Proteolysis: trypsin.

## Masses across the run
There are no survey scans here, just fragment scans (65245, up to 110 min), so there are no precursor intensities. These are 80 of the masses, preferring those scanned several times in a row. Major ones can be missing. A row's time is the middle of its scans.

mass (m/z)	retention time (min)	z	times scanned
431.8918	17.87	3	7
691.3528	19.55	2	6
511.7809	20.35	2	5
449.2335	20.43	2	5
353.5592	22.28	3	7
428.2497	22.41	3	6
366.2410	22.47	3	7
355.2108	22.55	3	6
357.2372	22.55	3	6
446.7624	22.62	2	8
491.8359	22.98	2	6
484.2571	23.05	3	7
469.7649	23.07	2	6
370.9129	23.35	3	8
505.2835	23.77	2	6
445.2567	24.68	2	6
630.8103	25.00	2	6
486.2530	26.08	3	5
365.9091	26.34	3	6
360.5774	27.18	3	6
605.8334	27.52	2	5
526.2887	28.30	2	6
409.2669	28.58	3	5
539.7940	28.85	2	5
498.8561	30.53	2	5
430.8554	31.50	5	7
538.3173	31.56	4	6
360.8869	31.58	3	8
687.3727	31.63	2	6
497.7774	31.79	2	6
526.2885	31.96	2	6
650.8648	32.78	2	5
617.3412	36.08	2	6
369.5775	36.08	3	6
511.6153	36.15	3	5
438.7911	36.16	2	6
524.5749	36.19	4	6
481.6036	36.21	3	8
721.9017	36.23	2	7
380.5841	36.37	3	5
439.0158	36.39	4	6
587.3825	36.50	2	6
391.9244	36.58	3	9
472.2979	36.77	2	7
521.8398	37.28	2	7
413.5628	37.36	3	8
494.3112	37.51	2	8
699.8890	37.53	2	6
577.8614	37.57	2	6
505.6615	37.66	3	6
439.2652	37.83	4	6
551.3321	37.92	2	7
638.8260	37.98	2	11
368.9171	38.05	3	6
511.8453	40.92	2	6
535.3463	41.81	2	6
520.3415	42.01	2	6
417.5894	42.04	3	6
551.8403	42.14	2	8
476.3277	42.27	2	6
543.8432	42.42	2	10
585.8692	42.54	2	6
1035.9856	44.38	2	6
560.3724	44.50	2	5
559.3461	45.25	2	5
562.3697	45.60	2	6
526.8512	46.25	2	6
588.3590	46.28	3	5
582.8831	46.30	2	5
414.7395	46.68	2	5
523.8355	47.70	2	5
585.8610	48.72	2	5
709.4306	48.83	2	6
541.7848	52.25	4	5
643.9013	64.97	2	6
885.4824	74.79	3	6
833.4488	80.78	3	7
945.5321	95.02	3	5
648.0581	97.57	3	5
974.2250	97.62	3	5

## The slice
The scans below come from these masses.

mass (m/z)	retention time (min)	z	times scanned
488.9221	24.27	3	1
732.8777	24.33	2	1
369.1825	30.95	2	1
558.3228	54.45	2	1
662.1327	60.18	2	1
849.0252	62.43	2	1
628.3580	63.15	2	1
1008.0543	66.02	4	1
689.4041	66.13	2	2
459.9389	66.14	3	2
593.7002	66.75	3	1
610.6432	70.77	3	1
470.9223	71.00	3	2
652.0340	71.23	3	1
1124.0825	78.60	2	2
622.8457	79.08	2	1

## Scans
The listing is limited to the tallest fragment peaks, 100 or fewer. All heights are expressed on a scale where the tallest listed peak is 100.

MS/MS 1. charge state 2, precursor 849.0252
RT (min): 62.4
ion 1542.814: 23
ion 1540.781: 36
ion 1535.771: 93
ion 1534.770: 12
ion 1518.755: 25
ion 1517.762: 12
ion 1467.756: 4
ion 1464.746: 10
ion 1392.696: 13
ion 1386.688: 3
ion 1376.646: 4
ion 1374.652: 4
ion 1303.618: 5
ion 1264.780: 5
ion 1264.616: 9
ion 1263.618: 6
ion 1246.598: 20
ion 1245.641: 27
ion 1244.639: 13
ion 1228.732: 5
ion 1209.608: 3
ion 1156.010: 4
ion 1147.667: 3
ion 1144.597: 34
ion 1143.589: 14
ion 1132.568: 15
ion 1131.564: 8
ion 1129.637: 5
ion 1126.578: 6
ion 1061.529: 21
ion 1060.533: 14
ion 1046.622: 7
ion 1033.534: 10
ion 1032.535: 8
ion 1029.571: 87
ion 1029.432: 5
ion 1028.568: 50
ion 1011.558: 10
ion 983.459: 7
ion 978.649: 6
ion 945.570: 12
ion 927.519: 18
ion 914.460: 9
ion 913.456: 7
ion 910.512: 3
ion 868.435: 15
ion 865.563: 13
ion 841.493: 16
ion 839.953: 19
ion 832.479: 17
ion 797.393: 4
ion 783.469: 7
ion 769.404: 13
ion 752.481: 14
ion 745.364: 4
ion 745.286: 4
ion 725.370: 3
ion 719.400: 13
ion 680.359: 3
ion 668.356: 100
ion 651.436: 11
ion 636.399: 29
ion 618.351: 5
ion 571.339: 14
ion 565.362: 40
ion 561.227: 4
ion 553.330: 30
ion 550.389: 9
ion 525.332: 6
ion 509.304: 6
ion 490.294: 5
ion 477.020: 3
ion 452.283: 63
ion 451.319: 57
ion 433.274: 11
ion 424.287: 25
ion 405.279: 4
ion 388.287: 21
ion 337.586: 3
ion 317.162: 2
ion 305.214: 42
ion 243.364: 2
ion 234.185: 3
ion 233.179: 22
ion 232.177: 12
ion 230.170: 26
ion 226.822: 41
Peak assignments:
m/z 305.21: cleaved tag
m/z 405.28: a1
m/z 424.29: y5-H2O++
m/z 433.27: b1
m/z 451.32: y1
m/z 490.29: b2
m/z 550.39: y2
m/z 618.35: b3
m/z 651.44: y3
m/z 719.40: b4
m/z 752.48: y4
m/z 832.48: b5
m/z 865.56: y5
m/z 945.57: b6
m/z 978.65: y6
m/z 1046.62: b7
m/z 1129.64: b8-H2O
m/z 1147.67: b8
m/z 1228.73: b9-H2O
m/z 1264.78: y9
Match: (tmtpro)-QGQTILTTVK(tmtpro) (80%); or (tmtpro)-QGQTIITTVK(tmtpro) (15%)
Leucine and isoleucine cannot be told apart here.

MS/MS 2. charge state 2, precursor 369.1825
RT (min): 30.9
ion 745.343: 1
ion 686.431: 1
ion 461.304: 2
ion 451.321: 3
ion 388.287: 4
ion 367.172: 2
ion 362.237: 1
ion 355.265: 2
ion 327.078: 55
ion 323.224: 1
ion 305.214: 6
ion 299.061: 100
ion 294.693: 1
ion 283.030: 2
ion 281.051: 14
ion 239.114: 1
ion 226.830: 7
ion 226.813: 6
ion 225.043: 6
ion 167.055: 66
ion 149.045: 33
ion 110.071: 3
Peak assignments: none made
Match: no peptide assigned

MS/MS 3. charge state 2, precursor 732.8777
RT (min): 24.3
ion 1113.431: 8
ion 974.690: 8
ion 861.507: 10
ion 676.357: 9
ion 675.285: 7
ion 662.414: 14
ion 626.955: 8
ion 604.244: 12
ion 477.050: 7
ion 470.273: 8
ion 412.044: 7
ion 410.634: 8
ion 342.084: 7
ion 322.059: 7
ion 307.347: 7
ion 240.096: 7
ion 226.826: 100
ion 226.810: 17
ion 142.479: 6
Peak assignments:
m/z 604.24: b5
m/z 662.41: y4
m/z 675.29: b6
m/z 676.36: y10++
m/z 861.51: y6
Match: (ac)-ADTHHAQGPGK(tmtpro) (90%)

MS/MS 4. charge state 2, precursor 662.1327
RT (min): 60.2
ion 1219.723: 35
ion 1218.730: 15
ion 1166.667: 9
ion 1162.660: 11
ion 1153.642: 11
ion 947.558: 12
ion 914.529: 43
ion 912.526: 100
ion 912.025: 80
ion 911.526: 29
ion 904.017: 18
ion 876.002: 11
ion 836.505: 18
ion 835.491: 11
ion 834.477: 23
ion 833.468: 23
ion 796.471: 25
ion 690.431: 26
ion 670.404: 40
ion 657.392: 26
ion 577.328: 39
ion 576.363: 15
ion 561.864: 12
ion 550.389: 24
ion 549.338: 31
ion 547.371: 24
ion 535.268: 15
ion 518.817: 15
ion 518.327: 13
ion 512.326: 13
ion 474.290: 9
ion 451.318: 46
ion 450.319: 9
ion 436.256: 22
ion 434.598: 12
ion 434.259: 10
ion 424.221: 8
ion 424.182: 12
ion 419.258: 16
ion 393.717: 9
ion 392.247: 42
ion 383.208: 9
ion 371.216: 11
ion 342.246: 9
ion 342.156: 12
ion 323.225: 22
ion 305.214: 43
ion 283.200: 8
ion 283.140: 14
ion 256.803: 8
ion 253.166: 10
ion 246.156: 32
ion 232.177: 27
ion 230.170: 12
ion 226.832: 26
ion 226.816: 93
Peak assignments: none made
Match: not identified

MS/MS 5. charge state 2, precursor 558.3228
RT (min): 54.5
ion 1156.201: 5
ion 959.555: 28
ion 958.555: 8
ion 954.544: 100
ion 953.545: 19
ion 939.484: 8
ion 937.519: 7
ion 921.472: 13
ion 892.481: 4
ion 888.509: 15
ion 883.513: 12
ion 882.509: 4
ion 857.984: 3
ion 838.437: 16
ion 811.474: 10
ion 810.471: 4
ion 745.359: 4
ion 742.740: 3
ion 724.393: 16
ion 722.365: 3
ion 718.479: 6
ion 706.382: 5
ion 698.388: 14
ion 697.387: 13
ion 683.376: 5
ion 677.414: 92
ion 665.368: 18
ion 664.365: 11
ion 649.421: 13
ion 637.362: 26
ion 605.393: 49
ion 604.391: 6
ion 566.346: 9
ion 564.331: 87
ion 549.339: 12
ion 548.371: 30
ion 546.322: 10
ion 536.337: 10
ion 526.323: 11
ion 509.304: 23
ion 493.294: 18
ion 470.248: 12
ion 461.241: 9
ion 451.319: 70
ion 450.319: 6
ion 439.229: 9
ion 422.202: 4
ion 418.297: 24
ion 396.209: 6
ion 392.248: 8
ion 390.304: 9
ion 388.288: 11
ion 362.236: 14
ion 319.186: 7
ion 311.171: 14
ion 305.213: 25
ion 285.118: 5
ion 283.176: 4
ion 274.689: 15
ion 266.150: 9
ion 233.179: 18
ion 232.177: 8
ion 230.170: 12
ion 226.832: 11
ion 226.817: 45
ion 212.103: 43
Peak assignments: none made
Match: unidentified

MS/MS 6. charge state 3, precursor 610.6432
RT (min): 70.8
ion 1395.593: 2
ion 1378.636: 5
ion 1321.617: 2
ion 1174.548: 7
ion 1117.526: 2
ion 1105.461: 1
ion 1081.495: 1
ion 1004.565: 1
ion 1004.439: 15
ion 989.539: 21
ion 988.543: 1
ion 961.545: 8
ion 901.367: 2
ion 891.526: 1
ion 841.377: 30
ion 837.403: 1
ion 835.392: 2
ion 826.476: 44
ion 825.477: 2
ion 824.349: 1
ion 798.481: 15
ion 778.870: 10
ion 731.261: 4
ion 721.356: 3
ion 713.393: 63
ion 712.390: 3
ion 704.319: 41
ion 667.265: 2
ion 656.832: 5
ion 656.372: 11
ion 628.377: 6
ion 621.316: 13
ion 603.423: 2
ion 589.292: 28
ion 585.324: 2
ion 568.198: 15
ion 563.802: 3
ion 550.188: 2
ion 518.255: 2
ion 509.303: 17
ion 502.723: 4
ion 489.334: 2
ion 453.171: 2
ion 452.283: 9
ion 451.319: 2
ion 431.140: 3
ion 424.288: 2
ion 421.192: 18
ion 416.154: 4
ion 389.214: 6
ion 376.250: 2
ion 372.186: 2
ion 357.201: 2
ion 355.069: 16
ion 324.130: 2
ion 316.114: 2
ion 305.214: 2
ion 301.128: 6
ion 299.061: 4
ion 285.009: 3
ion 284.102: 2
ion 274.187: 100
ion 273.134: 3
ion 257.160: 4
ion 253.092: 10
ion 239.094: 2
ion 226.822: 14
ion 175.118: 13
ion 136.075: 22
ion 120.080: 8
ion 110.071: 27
Peak assignments:
m/z 110.07: immonium H
m/z 120.08: immonium F
m/z 136.08: immonium Y
m/z 175.12: y1
m/z 253.09: HD internal
m/z 257.16: y2-NH3
m/z 273.13: YH-CO internal
m/z 274.19: y2
m/z 301.13: YH internal
m/z 305.21: cleaved tag
m/z 316.11: DAE internal
m/z 324.13: HDA internal
m/z 372.19: y3-NH3
m/z 389.21: y3
m/z 416.15: YHD internal
m/z 421.19: y7++
m/z 424.29: a1
m/z 431.14: DAED internal
m/z 452.28: b1
m/z 453.17: HDAE internal
m/z 502.72: y8++
m/z 509.30: b2
m/z 518.26: y4
m/z 563.80: b7++
m/z 589.29: y5
m/z 621.32: b8++
m/z 628.38: a3
m/z 656.37: b3
m/z 656.83: b9++
m/z 704.32: y6
m/z 713.39: b4
m/z 721.36: b10++
m/z 778.87: b11++
m/z 798.48: a5
m/z 824.35: y7-NH3
m/z 826.48: b5
m/z 841.38: y7
m/z 961.55: a6
m/z 989.54: b6
m/z 1004.44: y8
m/z 1117.53: y9
m/z 1174.55: y10
m/z 1321.62: y11
m/z 1378.64: y12
Match: (tmtpro)-FGFGLYHDAEDVR (99%)

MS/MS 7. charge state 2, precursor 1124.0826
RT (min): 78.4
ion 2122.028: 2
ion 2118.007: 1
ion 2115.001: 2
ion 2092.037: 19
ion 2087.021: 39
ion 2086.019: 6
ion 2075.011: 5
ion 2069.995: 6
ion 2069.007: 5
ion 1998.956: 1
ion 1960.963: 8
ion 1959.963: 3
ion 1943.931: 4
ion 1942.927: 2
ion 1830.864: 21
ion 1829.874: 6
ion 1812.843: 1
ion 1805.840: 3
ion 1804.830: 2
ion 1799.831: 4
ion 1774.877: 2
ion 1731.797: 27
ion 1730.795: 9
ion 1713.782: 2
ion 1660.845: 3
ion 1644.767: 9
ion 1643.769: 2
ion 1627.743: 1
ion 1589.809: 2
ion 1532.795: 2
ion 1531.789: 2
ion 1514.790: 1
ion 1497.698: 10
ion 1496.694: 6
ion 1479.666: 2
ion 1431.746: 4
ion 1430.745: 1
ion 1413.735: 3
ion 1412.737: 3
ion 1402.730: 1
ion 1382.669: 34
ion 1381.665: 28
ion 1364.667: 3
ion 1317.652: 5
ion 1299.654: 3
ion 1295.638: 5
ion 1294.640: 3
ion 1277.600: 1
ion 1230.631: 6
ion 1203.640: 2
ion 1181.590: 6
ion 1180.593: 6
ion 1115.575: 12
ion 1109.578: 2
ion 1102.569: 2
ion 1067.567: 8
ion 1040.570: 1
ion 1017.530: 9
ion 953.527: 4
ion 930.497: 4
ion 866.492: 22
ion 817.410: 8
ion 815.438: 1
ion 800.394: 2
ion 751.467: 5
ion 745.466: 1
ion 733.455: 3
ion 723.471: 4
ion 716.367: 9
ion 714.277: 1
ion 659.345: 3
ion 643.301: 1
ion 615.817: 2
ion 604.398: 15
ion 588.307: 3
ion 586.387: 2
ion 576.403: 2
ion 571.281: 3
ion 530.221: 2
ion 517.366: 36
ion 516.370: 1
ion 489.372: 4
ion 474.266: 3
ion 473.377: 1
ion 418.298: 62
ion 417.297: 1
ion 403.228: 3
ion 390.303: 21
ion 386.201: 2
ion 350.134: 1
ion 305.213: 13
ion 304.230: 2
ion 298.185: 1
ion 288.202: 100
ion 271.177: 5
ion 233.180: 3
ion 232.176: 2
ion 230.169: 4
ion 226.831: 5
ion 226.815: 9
Peak assignments:
m/z 271.18: y2-NH3
m/z 288.20: y2
m/z 305.21: cleaved tag
m/z 350.13: SFD internal
m/z 386.20: y3-NH3
m/z 390.30: a1
m/z 403.23: y3
m/z 418.30: b1
m/z 474.27: y4
m/z 489.37: a2
m/z 517.37: b2
m/z 571.28: y5-NH3
m/z 576.40: a3
m/z 586.39: b3-H2O
m/z 588.31: y5
m/z 604.40: b3
m/z 659.35: y6
m/z 716.37: y7
m/z 723.47: a4
m/z 733.46: b4-H2O
m/z 751.47: b4
m/z 800.39: y8-NH3
m/z 817.41: y8
m/z 866.49: b5
m/z 930.50: y9
m/z 953.53: b6
m/z 1017.53: y10
m/z 1067.57: b7
m/z 1115.58: p-NH3++
m/z 1180.59: y11
m/z 1181.59: y11 isotope
m/z 1230.63: b8
m/z 1277.60: y12-NH3
m/z 1294.64: y12
m/z 1299.65: b9-H2O
m/z 1317.65: b9
m/z 1381.67: y13
m/z 1382.67: y13 isotope
m/z 1412.74: b10-H2O
m/z 1413.74: b10-H2O isotope
m/z 1430.75: b10
m/z 1479.67: y14-NH3
m/z 1496.69: y14
m/z 1497.70: y14 isotope
m/z 1531.79: b11
m/z 1532.80: b11 isotope
m/z 1643.77: y15
m/z 1713.78: y16-NH3
m/z 1730.80: y16
m/z 1812.84: y17-NH3
m/z 1829.87: y17
m/z 1942.93: b16-NH3
m/z 1943.93: b16-NH3 isotope
m/z 1959.96: b16
Match: (tmtpro)-LVSFDSNYSLTGANADIR (99%)

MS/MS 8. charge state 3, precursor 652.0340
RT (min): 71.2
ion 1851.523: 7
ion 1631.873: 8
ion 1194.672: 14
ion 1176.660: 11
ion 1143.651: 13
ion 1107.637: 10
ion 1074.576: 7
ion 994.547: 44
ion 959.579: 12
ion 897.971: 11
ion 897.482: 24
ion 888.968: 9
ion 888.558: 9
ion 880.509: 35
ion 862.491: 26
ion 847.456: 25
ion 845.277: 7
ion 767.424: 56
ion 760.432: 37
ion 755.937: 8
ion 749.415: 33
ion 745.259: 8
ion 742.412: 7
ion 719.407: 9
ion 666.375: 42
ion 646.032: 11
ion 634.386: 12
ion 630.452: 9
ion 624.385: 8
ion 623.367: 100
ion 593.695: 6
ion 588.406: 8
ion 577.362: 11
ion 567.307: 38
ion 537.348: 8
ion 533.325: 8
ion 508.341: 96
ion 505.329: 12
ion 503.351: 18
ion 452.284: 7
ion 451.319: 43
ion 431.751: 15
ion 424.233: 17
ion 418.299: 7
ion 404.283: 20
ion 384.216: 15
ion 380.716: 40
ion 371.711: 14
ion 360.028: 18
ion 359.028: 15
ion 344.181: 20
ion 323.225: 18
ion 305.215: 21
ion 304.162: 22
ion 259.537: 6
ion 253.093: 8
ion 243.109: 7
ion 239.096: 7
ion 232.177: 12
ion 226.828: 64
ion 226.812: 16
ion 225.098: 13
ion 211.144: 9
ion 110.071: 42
Peak assignments:
m/z 110.07: immonium H
m/z 225.10: SH internal
m/z 253.09: HN(deam) internal
m/z 305.22: cleaved tag
m/z 380.72: y4++
m/z 424.23: y5++
m/z 451.32: y1
m/z 452.28: b1
m/z 508.34: y2
m/z 567.31: b2
m/z 623.37: y3
m/z 646.03: p-H2O+++
m/z 666.38: b3
m/z 742.41: y4-H2O
m/z 749.42: b4-H2O
m/z 760.43: y4
m/z 767.42: b4
m/z 847.46: y5
m/z 862.49: b5-H2O
m/z 880.51: b5
m/z 994.55: b6
m/z 1074.58: y7
m/z 1107.64: b7
m/z 1176.66: b8-H2O
m/z 1194.67: b8
Match: (tmtpro)-FDVTINLSHN(deam)GK(tmtpro) (90%); or (tmtpro)-FDVTLNLSHN(deam)GK(tmtpro) (10%)
Leucine and isoleucine cannot be told apart here.

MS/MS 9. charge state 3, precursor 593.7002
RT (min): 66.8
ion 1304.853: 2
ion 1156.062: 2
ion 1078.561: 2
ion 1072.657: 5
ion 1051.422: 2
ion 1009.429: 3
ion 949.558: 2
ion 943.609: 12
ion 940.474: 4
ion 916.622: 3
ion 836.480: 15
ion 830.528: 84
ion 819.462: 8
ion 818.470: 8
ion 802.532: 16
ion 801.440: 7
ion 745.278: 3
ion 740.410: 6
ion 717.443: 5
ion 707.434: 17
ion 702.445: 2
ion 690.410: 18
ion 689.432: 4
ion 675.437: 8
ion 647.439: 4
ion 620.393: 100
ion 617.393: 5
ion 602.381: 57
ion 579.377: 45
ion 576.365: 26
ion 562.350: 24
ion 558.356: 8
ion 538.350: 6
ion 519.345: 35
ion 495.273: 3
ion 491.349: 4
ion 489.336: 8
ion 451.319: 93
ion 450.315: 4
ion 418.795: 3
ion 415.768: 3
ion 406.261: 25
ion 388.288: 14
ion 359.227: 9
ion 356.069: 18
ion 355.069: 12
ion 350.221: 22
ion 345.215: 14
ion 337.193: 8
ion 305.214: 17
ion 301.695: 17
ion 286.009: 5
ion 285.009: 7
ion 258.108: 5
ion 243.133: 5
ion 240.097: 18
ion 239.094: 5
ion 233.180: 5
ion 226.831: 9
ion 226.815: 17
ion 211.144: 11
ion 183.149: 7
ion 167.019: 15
Peak assignments:
m/z 183.15: PL-CO internal
m/z 211.14: PL internal
m/z 240.10: EQ-H2O internal
m/z 243.13: IE internal
m/z 258.11: EQ internal
m/z 305.21: cleaved tag
m/z 406.26: b1
m/z 451.32: y1
m/z 491.35: a2
m/z 519.35: b2
m/z 562.35: y2-NH3
m/z 579.38: y2
m/z 602.38: b3-H2O
m/z 620.39: b3
m/z 690.41: y3-NH3
m/z 707.43: y3
m/z 717.44: b4
m/z 802.53: a5
m/z 818.47: y4-H2O
m/z 830.53: b5
m/z 836.48: y4
m/z 943.61: b6
m/z 949.56: y5
m/z 1072.66: b7
Match: (tmtpro)-TITPLIEQQK(tmtpro) (99%)

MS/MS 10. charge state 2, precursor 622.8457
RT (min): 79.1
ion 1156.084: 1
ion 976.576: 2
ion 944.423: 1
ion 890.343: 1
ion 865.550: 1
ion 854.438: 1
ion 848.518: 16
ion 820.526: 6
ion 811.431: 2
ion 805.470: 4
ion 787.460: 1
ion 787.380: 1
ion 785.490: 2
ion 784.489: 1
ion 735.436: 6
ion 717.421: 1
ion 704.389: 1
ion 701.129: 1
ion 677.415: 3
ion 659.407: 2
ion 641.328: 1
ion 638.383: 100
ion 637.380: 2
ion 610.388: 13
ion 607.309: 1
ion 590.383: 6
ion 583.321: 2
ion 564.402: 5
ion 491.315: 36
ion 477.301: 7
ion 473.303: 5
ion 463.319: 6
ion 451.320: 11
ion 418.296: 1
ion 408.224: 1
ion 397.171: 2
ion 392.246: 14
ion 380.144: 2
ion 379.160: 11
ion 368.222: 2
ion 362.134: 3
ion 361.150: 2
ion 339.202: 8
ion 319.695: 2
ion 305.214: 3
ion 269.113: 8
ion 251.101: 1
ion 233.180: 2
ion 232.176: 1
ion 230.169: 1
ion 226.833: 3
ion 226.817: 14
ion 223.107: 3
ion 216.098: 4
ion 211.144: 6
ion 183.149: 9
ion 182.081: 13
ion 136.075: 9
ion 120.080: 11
Peak assignments:
m/z 120.08: immonium F
m/z 136.08: immonium Y
m/z 182.08: y1
m/z 183.15: PI-CO internal
m/z 211.14: PI internal
m/z 216.10: QS internal
m/z 251.10: y2-H2O
m/z 269.11: y2
m/z 305.21: cleaved tag
m/z 339.20: PIQ internal
m/z 379.16: y3-H2O
m/z 380.14: y3-NH3
m/z 392.25: b1
m/z 397.17: y3
m/z 463.32: a2
m/z 473.30: b2-H2O
m/z 491.32: b2
m/z 607.31: y5
m/z 610.39: a3
m/z 638.38: b3
m/z 717.42: b4-H2O
m/z 735.44: b4
m/z 820.53: a5
m/z 848.52: b5
m/z 976.58: b6
Match: (tmtpro)-SVFPIQSY (99%)

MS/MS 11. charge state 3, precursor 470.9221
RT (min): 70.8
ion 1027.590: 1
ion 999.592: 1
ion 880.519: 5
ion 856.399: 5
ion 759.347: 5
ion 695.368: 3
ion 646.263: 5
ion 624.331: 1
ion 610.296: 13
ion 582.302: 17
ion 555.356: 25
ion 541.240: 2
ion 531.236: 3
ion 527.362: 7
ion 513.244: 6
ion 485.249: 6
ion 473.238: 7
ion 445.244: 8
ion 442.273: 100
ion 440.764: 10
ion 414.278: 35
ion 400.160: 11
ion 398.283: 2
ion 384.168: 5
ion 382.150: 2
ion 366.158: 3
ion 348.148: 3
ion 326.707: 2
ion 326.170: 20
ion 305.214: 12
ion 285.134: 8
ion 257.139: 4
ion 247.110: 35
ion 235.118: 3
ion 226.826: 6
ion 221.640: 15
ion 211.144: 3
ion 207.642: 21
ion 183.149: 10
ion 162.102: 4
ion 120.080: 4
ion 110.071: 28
Peak assignments:
m/z 110.07: immonium H
m/z 120.08: immonium F
m/z 183.15: LP-CO internal
m/z 211.14: LP internal
m/z 221.64: b1++
m/z 235.12: HP internal
m/z 247.11: y2
m/z 257.14: FH-CO internal
m/z 285.13: FH internal
m/z 305.21: cleaved tag
m/z 326.17: PLD internal
m/z 326.71: b3++
m/z 366.16: y3-H2O
m/z 384.17: y3
m/z 400.16: DFH internal
m/z 414.28: a1
m/z 440.76: b5++
m/z 442.27: b1
m/z 473.24: PLDF internal
m/z 485.25: y8++
m/z 513.24: LDFH internal
m/z 527.36: a2
m/z 531.24: y4
m/z 555.36: b2
m/z 610.30: PLDFH internal
m/z 646.26: y5
m/z 759.35: y6
m/z 856.40: y7
m/z 880.52: b5
m/z 999.59: a6
m/z 1027.59: b6
Match: (tmtpro)-HLPLDFHPM (99%)

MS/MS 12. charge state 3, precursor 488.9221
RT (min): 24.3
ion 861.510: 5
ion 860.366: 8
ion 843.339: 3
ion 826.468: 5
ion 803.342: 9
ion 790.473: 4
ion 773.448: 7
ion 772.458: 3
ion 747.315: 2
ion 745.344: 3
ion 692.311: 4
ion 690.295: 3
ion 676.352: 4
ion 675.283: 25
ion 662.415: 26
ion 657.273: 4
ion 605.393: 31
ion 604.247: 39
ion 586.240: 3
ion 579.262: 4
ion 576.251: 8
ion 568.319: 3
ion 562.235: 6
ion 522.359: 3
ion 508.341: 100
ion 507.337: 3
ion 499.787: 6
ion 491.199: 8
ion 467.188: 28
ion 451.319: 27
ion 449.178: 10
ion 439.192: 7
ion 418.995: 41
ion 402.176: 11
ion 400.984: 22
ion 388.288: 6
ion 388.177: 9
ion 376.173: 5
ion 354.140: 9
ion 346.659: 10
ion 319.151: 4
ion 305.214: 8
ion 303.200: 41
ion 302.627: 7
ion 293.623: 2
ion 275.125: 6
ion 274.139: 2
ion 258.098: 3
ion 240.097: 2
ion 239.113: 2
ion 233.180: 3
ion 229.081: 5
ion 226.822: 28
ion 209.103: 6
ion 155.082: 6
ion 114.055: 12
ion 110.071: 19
The same neutral mass as scan 3, at another charge and at about the same time. The peaks in common include scan 3's b5, b6, y4, y6 and y10++.
Peak assignments:
m/z 110.07: immonium H
m/z 114.06: b1
m/z 155.08: GP internal
m/z 209.10: HA internal
m/z 229.08: b2
m/z 239.11: TH internal
m/z 275.13: HH internal
m/z 293.62: b5-H2O++
m/z 302.63: b5++
m/z 303.20: y3++
m/z 305.21: cleaved tag
m/z 354.14: DTH internal
m/z 376.17: THH internal
m/z 402.18: b7++
m/z 439.19: a4
m/z 449.18: b4-H2O
m/z 451.32: y1
m/z 467.19: b4
m/z 491.20: DTHH internal
m/z 499.79: y7++
m/z 508.34: y2
m/z 568.32: y8++
m/z 576.25: a5
m/z 586.24: b5-H2O
m/z 604.25: b5
m/z 605.39: y3
m/z 657.27: b6-H2O
m/z 662.42: y4
m/z 675.28: b6
m/z 676.35: y10++
m/z 773.45: y5-NH3
m/z 790.47: y5
m/z 803.34: b7
m/z 843.34: b8-NH3
m/z 860.37: b8
m/z 861.51: y6
Match: (ac)-ADTHHAQGPGK(tmtpro) (99%)

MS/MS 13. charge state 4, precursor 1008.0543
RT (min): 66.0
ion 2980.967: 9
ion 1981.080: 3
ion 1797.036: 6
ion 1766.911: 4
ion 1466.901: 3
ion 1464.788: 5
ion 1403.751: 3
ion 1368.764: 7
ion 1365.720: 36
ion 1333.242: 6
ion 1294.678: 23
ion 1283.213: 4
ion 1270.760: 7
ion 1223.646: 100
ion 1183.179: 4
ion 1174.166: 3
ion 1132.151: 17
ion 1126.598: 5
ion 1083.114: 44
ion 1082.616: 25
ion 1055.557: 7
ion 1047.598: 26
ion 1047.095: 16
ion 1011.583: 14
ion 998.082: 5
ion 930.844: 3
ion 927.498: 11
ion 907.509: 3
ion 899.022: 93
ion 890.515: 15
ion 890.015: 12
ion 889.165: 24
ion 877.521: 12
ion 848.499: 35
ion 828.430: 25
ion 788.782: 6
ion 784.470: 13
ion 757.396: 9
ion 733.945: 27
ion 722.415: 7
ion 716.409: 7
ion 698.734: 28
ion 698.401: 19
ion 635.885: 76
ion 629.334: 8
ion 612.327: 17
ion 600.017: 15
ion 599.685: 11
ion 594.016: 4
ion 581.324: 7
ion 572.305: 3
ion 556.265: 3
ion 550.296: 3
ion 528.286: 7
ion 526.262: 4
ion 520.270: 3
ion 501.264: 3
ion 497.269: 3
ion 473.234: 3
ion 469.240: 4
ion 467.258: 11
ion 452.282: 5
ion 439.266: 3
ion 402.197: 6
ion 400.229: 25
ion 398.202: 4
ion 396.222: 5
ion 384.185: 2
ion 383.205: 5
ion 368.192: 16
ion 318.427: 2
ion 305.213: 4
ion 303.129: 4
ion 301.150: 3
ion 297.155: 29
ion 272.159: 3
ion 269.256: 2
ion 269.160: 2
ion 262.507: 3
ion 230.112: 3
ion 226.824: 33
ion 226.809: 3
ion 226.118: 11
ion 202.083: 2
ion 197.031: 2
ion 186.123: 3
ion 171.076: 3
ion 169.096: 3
Peak assignments:
m/z 169.10: AP internal
m/z 202.08: SN internal
m/z 226.12: PQ internal
m/z 230.11: TQ internal
m/z 272.16: AVT internal
m/z 297.16: PQA internal
m/z 301.15: SNV internal
m/z 303.13: TSN internal
m/z 305.21: cleaved tag
m/z 368.19: PQAA internal
m/z 383.21: y3-NH3
m/z 396.22: PAQV internal
m/z 398.20: TPQA internal
m/z 400.23: y3
m/z 402.20: VTSN internal
m/z 452.28: b1
m/z 467.26: PQAAV internal
m/z 528.29: y4
m/z 581.32: b2
m/z 612.33: y11++
m/z 629.33: y5
m/z 635.89: b6++
m/z 733.95: b8++
m/z 757.40: y6
m/z 784.47: b9++
m/z 828.43: y7
m/z 848.50: b10++
m/z 890.02: b11-H2O++
m/z 890.52: b11-NH3++
m/z 899.02: b11++
m/z 927.50: y8
m/z 1011.58: b13++
m/z 1047.10: b14++
m/z 1047.60: b14++ isotope
m/z 1055.56: y9
m/z 1082.62: b15++
m/z 1083.11: b15++ isotope
m/z 1126.60: y10
m/z 1132.15: b16++
m/z 1174.17: b17-NH3++
m/z 1223.65: y11
m/z 1270.76: b6
m/z 1283.21: b19++
m/z 1294.68: y12
m/z 1365.72: y13
m/z 1464.79: y14
m/z 1766.91: y17
m/z 1797.04: b11
Match: (tmtpro)-FEVGTK(tmtpro)PVTQTPQAAVTSNVAAPAQVAQTQPQR (99%)

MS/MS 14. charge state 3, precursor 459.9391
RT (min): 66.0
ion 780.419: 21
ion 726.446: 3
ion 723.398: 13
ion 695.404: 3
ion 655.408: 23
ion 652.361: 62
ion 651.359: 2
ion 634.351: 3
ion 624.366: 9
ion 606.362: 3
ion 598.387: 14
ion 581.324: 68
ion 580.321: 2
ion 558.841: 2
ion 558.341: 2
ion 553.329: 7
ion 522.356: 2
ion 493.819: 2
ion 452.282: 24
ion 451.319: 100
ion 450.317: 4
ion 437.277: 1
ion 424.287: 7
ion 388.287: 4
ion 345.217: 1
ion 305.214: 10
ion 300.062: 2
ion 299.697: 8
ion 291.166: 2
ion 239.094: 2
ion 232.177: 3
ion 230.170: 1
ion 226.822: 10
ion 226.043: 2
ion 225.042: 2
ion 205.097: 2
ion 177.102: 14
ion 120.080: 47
Peak assignments:
m/z 120.08: immonium F
m/z 177.10: GF-CO internal
m/z 205.10: GF internal
m/z 299.70: y2++
m/z 305.21: cleaved tag
m/z 424.29: a1
m/z 451.32: y1
m/z 452.28: b1
m/z 553.33: a2
m/z 581.32: b2
m/z 598.39: y2
m/z 624.37: a3
m/z 634.35: b3-H2O
m/z 652.36: b3
m/z 655.41: y3
m/z 695.40: a4
m/z 723.40: b4
m/z 726.45: y4
m/z 780.42: b5
Match: (tmtpro)-FEAAGFK(tmtpro) (99%)

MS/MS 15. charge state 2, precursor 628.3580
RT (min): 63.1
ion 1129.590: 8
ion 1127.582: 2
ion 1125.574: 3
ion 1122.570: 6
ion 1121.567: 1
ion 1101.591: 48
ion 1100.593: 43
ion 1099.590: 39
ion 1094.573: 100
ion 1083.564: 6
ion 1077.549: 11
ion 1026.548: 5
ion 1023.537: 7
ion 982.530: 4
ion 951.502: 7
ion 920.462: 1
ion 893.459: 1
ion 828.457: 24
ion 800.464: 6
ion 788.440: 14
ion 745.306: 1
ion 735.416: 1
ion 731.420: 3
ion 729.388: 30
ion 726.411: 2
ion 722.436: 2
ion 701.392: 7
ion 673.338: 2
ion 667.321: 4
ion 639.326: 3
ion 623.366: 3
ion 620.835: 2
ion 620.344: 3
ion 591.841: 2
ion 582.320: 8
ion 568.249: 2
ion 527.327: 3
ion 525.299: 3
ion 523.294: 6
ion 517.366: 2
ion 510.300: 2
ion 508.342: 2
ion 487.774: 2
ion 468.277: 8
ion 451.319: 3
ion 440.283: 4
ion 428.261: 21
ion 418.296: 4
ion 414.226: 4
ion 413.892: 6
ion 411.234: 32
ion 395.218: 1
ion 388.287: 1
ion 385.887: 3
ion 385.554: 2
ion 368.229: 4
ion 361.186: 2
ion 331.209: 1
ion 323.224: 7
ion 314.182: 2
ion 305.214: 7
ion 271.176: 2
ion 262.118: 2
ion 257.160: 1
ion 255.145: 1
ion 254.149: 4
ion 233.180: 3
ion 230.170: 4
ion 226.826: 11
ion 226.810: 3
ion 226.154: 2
Peak assignments:
m/z 254.15: VPG internal
m/z 257.16: y2-NH3
m/z 262.12: GGF internal
m/z 305.21: cleaved tag
m/z 314.18: y3-NH3
m/z 331.21: y3
m/z 361.19: GGFV internal
m/z 411.23: y4-NH3
m/z 428.26: y4
m/z 440.28: a1
m/z 468.28: b1
m/z 510.30: y5-NH3
m/z 525.30: b2
m/z 527.33: y5
m/z 582.32: b3
m/z 701.39: a4
m/z 729.39: b4
m/z 731.42: y7
m/z 788.44: y8
m/z 800.46: a5
m/z 828.46: b5
m/z 982.53: b7
Match: (tmtpro)-YGGFVPGVR (99%)

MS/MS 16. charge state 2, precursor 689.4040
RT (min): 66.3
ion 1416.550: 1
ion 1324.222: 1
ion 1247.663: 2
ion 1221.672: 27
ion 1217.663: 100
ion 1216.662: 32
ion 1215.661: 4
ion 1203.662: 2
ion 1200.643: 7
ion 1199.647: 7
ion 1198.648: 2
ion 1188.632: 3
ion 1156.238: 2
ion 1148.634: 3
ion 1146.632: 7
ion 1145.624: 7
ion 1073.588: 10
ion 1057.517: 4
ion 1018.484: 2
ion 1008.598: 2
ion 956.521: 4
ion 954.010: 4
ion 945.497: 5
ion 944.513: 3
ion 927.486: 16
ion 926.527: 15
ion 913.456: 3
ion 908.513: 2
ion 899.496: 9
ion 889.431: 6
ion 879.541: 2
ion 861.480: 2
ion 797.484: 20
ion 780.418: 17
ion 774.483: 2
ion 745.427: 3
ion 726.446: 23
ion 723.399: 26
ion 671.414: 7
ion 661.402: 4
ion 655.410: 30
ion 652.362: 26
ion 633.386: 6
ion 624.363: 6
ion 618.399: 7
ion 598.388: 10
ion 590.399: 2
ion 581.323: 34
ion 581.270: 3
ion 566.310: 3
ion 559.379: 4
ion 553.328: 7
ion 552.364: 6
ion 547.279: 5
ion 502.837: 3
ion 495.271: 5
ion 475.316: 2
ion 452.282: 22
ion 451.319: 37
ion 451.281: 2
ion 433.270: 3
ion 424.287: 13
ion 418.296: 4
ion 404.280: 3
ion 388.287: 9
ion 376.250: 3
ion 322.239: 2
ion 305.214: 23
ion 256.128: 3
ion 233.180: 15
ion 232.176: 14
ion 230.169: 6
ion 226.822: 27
The same neutral mass as scan 14, in a different charge state and at about the same time. Shared peaks include scan 14's b2, b3, b4, b5, y1, y2, y3 and y4.
Peak assignments:
m/z 305.21: cleaved tag
m/z 424.29: a1
m/z 451.32: y1
m/z 452.28: b1
m/z 553.33: a2
m/z 581.32: b2
m/z 598.39: y2
m/z 624.36: a3
m/z 652.36: b3
m/z 655.41: y3
m/z 723.40: b4
m/z 726.45: y4
m/z 780.42: b5
m/z 797.48: y5
m/z 899.50: a6
m/z 908.51: y6-H2O
m/z 926.53: y6
m/z 927.49: b6
Match: (tmtpro)-FEAAGFK(tmtpro) (99%)

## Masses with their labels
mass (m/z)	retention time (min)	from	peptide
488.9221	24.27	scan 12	(ac)-ADTHHAQGPGK(tmtpro)
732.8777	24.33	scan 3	(ac)-ADTHHAQGPGK(tmtpro)
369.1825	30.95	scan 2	no label
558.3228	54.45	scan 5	no label
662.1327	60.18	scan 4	no label
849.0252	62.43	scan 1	(tmtpro)-QGQTILTTVK(tmtpro) (I or L uncertain)
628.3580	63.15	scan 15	(tmtpro)-YGGFVPGVR
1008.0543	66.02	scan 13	(tmtpro)-FEVGTK(tmtpro)PVTQTPQAAVTSNVAAPAQVAQTQPQR
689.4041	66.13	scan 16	(tmtpro)-FEAAGFK(tmtpro)
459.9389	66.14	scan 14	(tmtpro)-FEAAGFK(tmtpro)
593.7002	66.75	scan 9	(tmtpro)-TITPLIEQQK(tmtpro)
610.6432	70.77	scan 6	(tmtpro)-FGFGLYHDAEDVR
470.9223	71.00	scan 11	(tmtpro)-HLPLDFHPM
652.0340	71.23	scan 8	(tmtpro)-FDVTINLSHN(deam)GK(tmtpro)
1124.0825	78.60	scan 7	(tmtpro)-LVSFDSNYSLTGANADIR
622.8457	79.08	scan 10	(tmtpro)-SVFPIQSY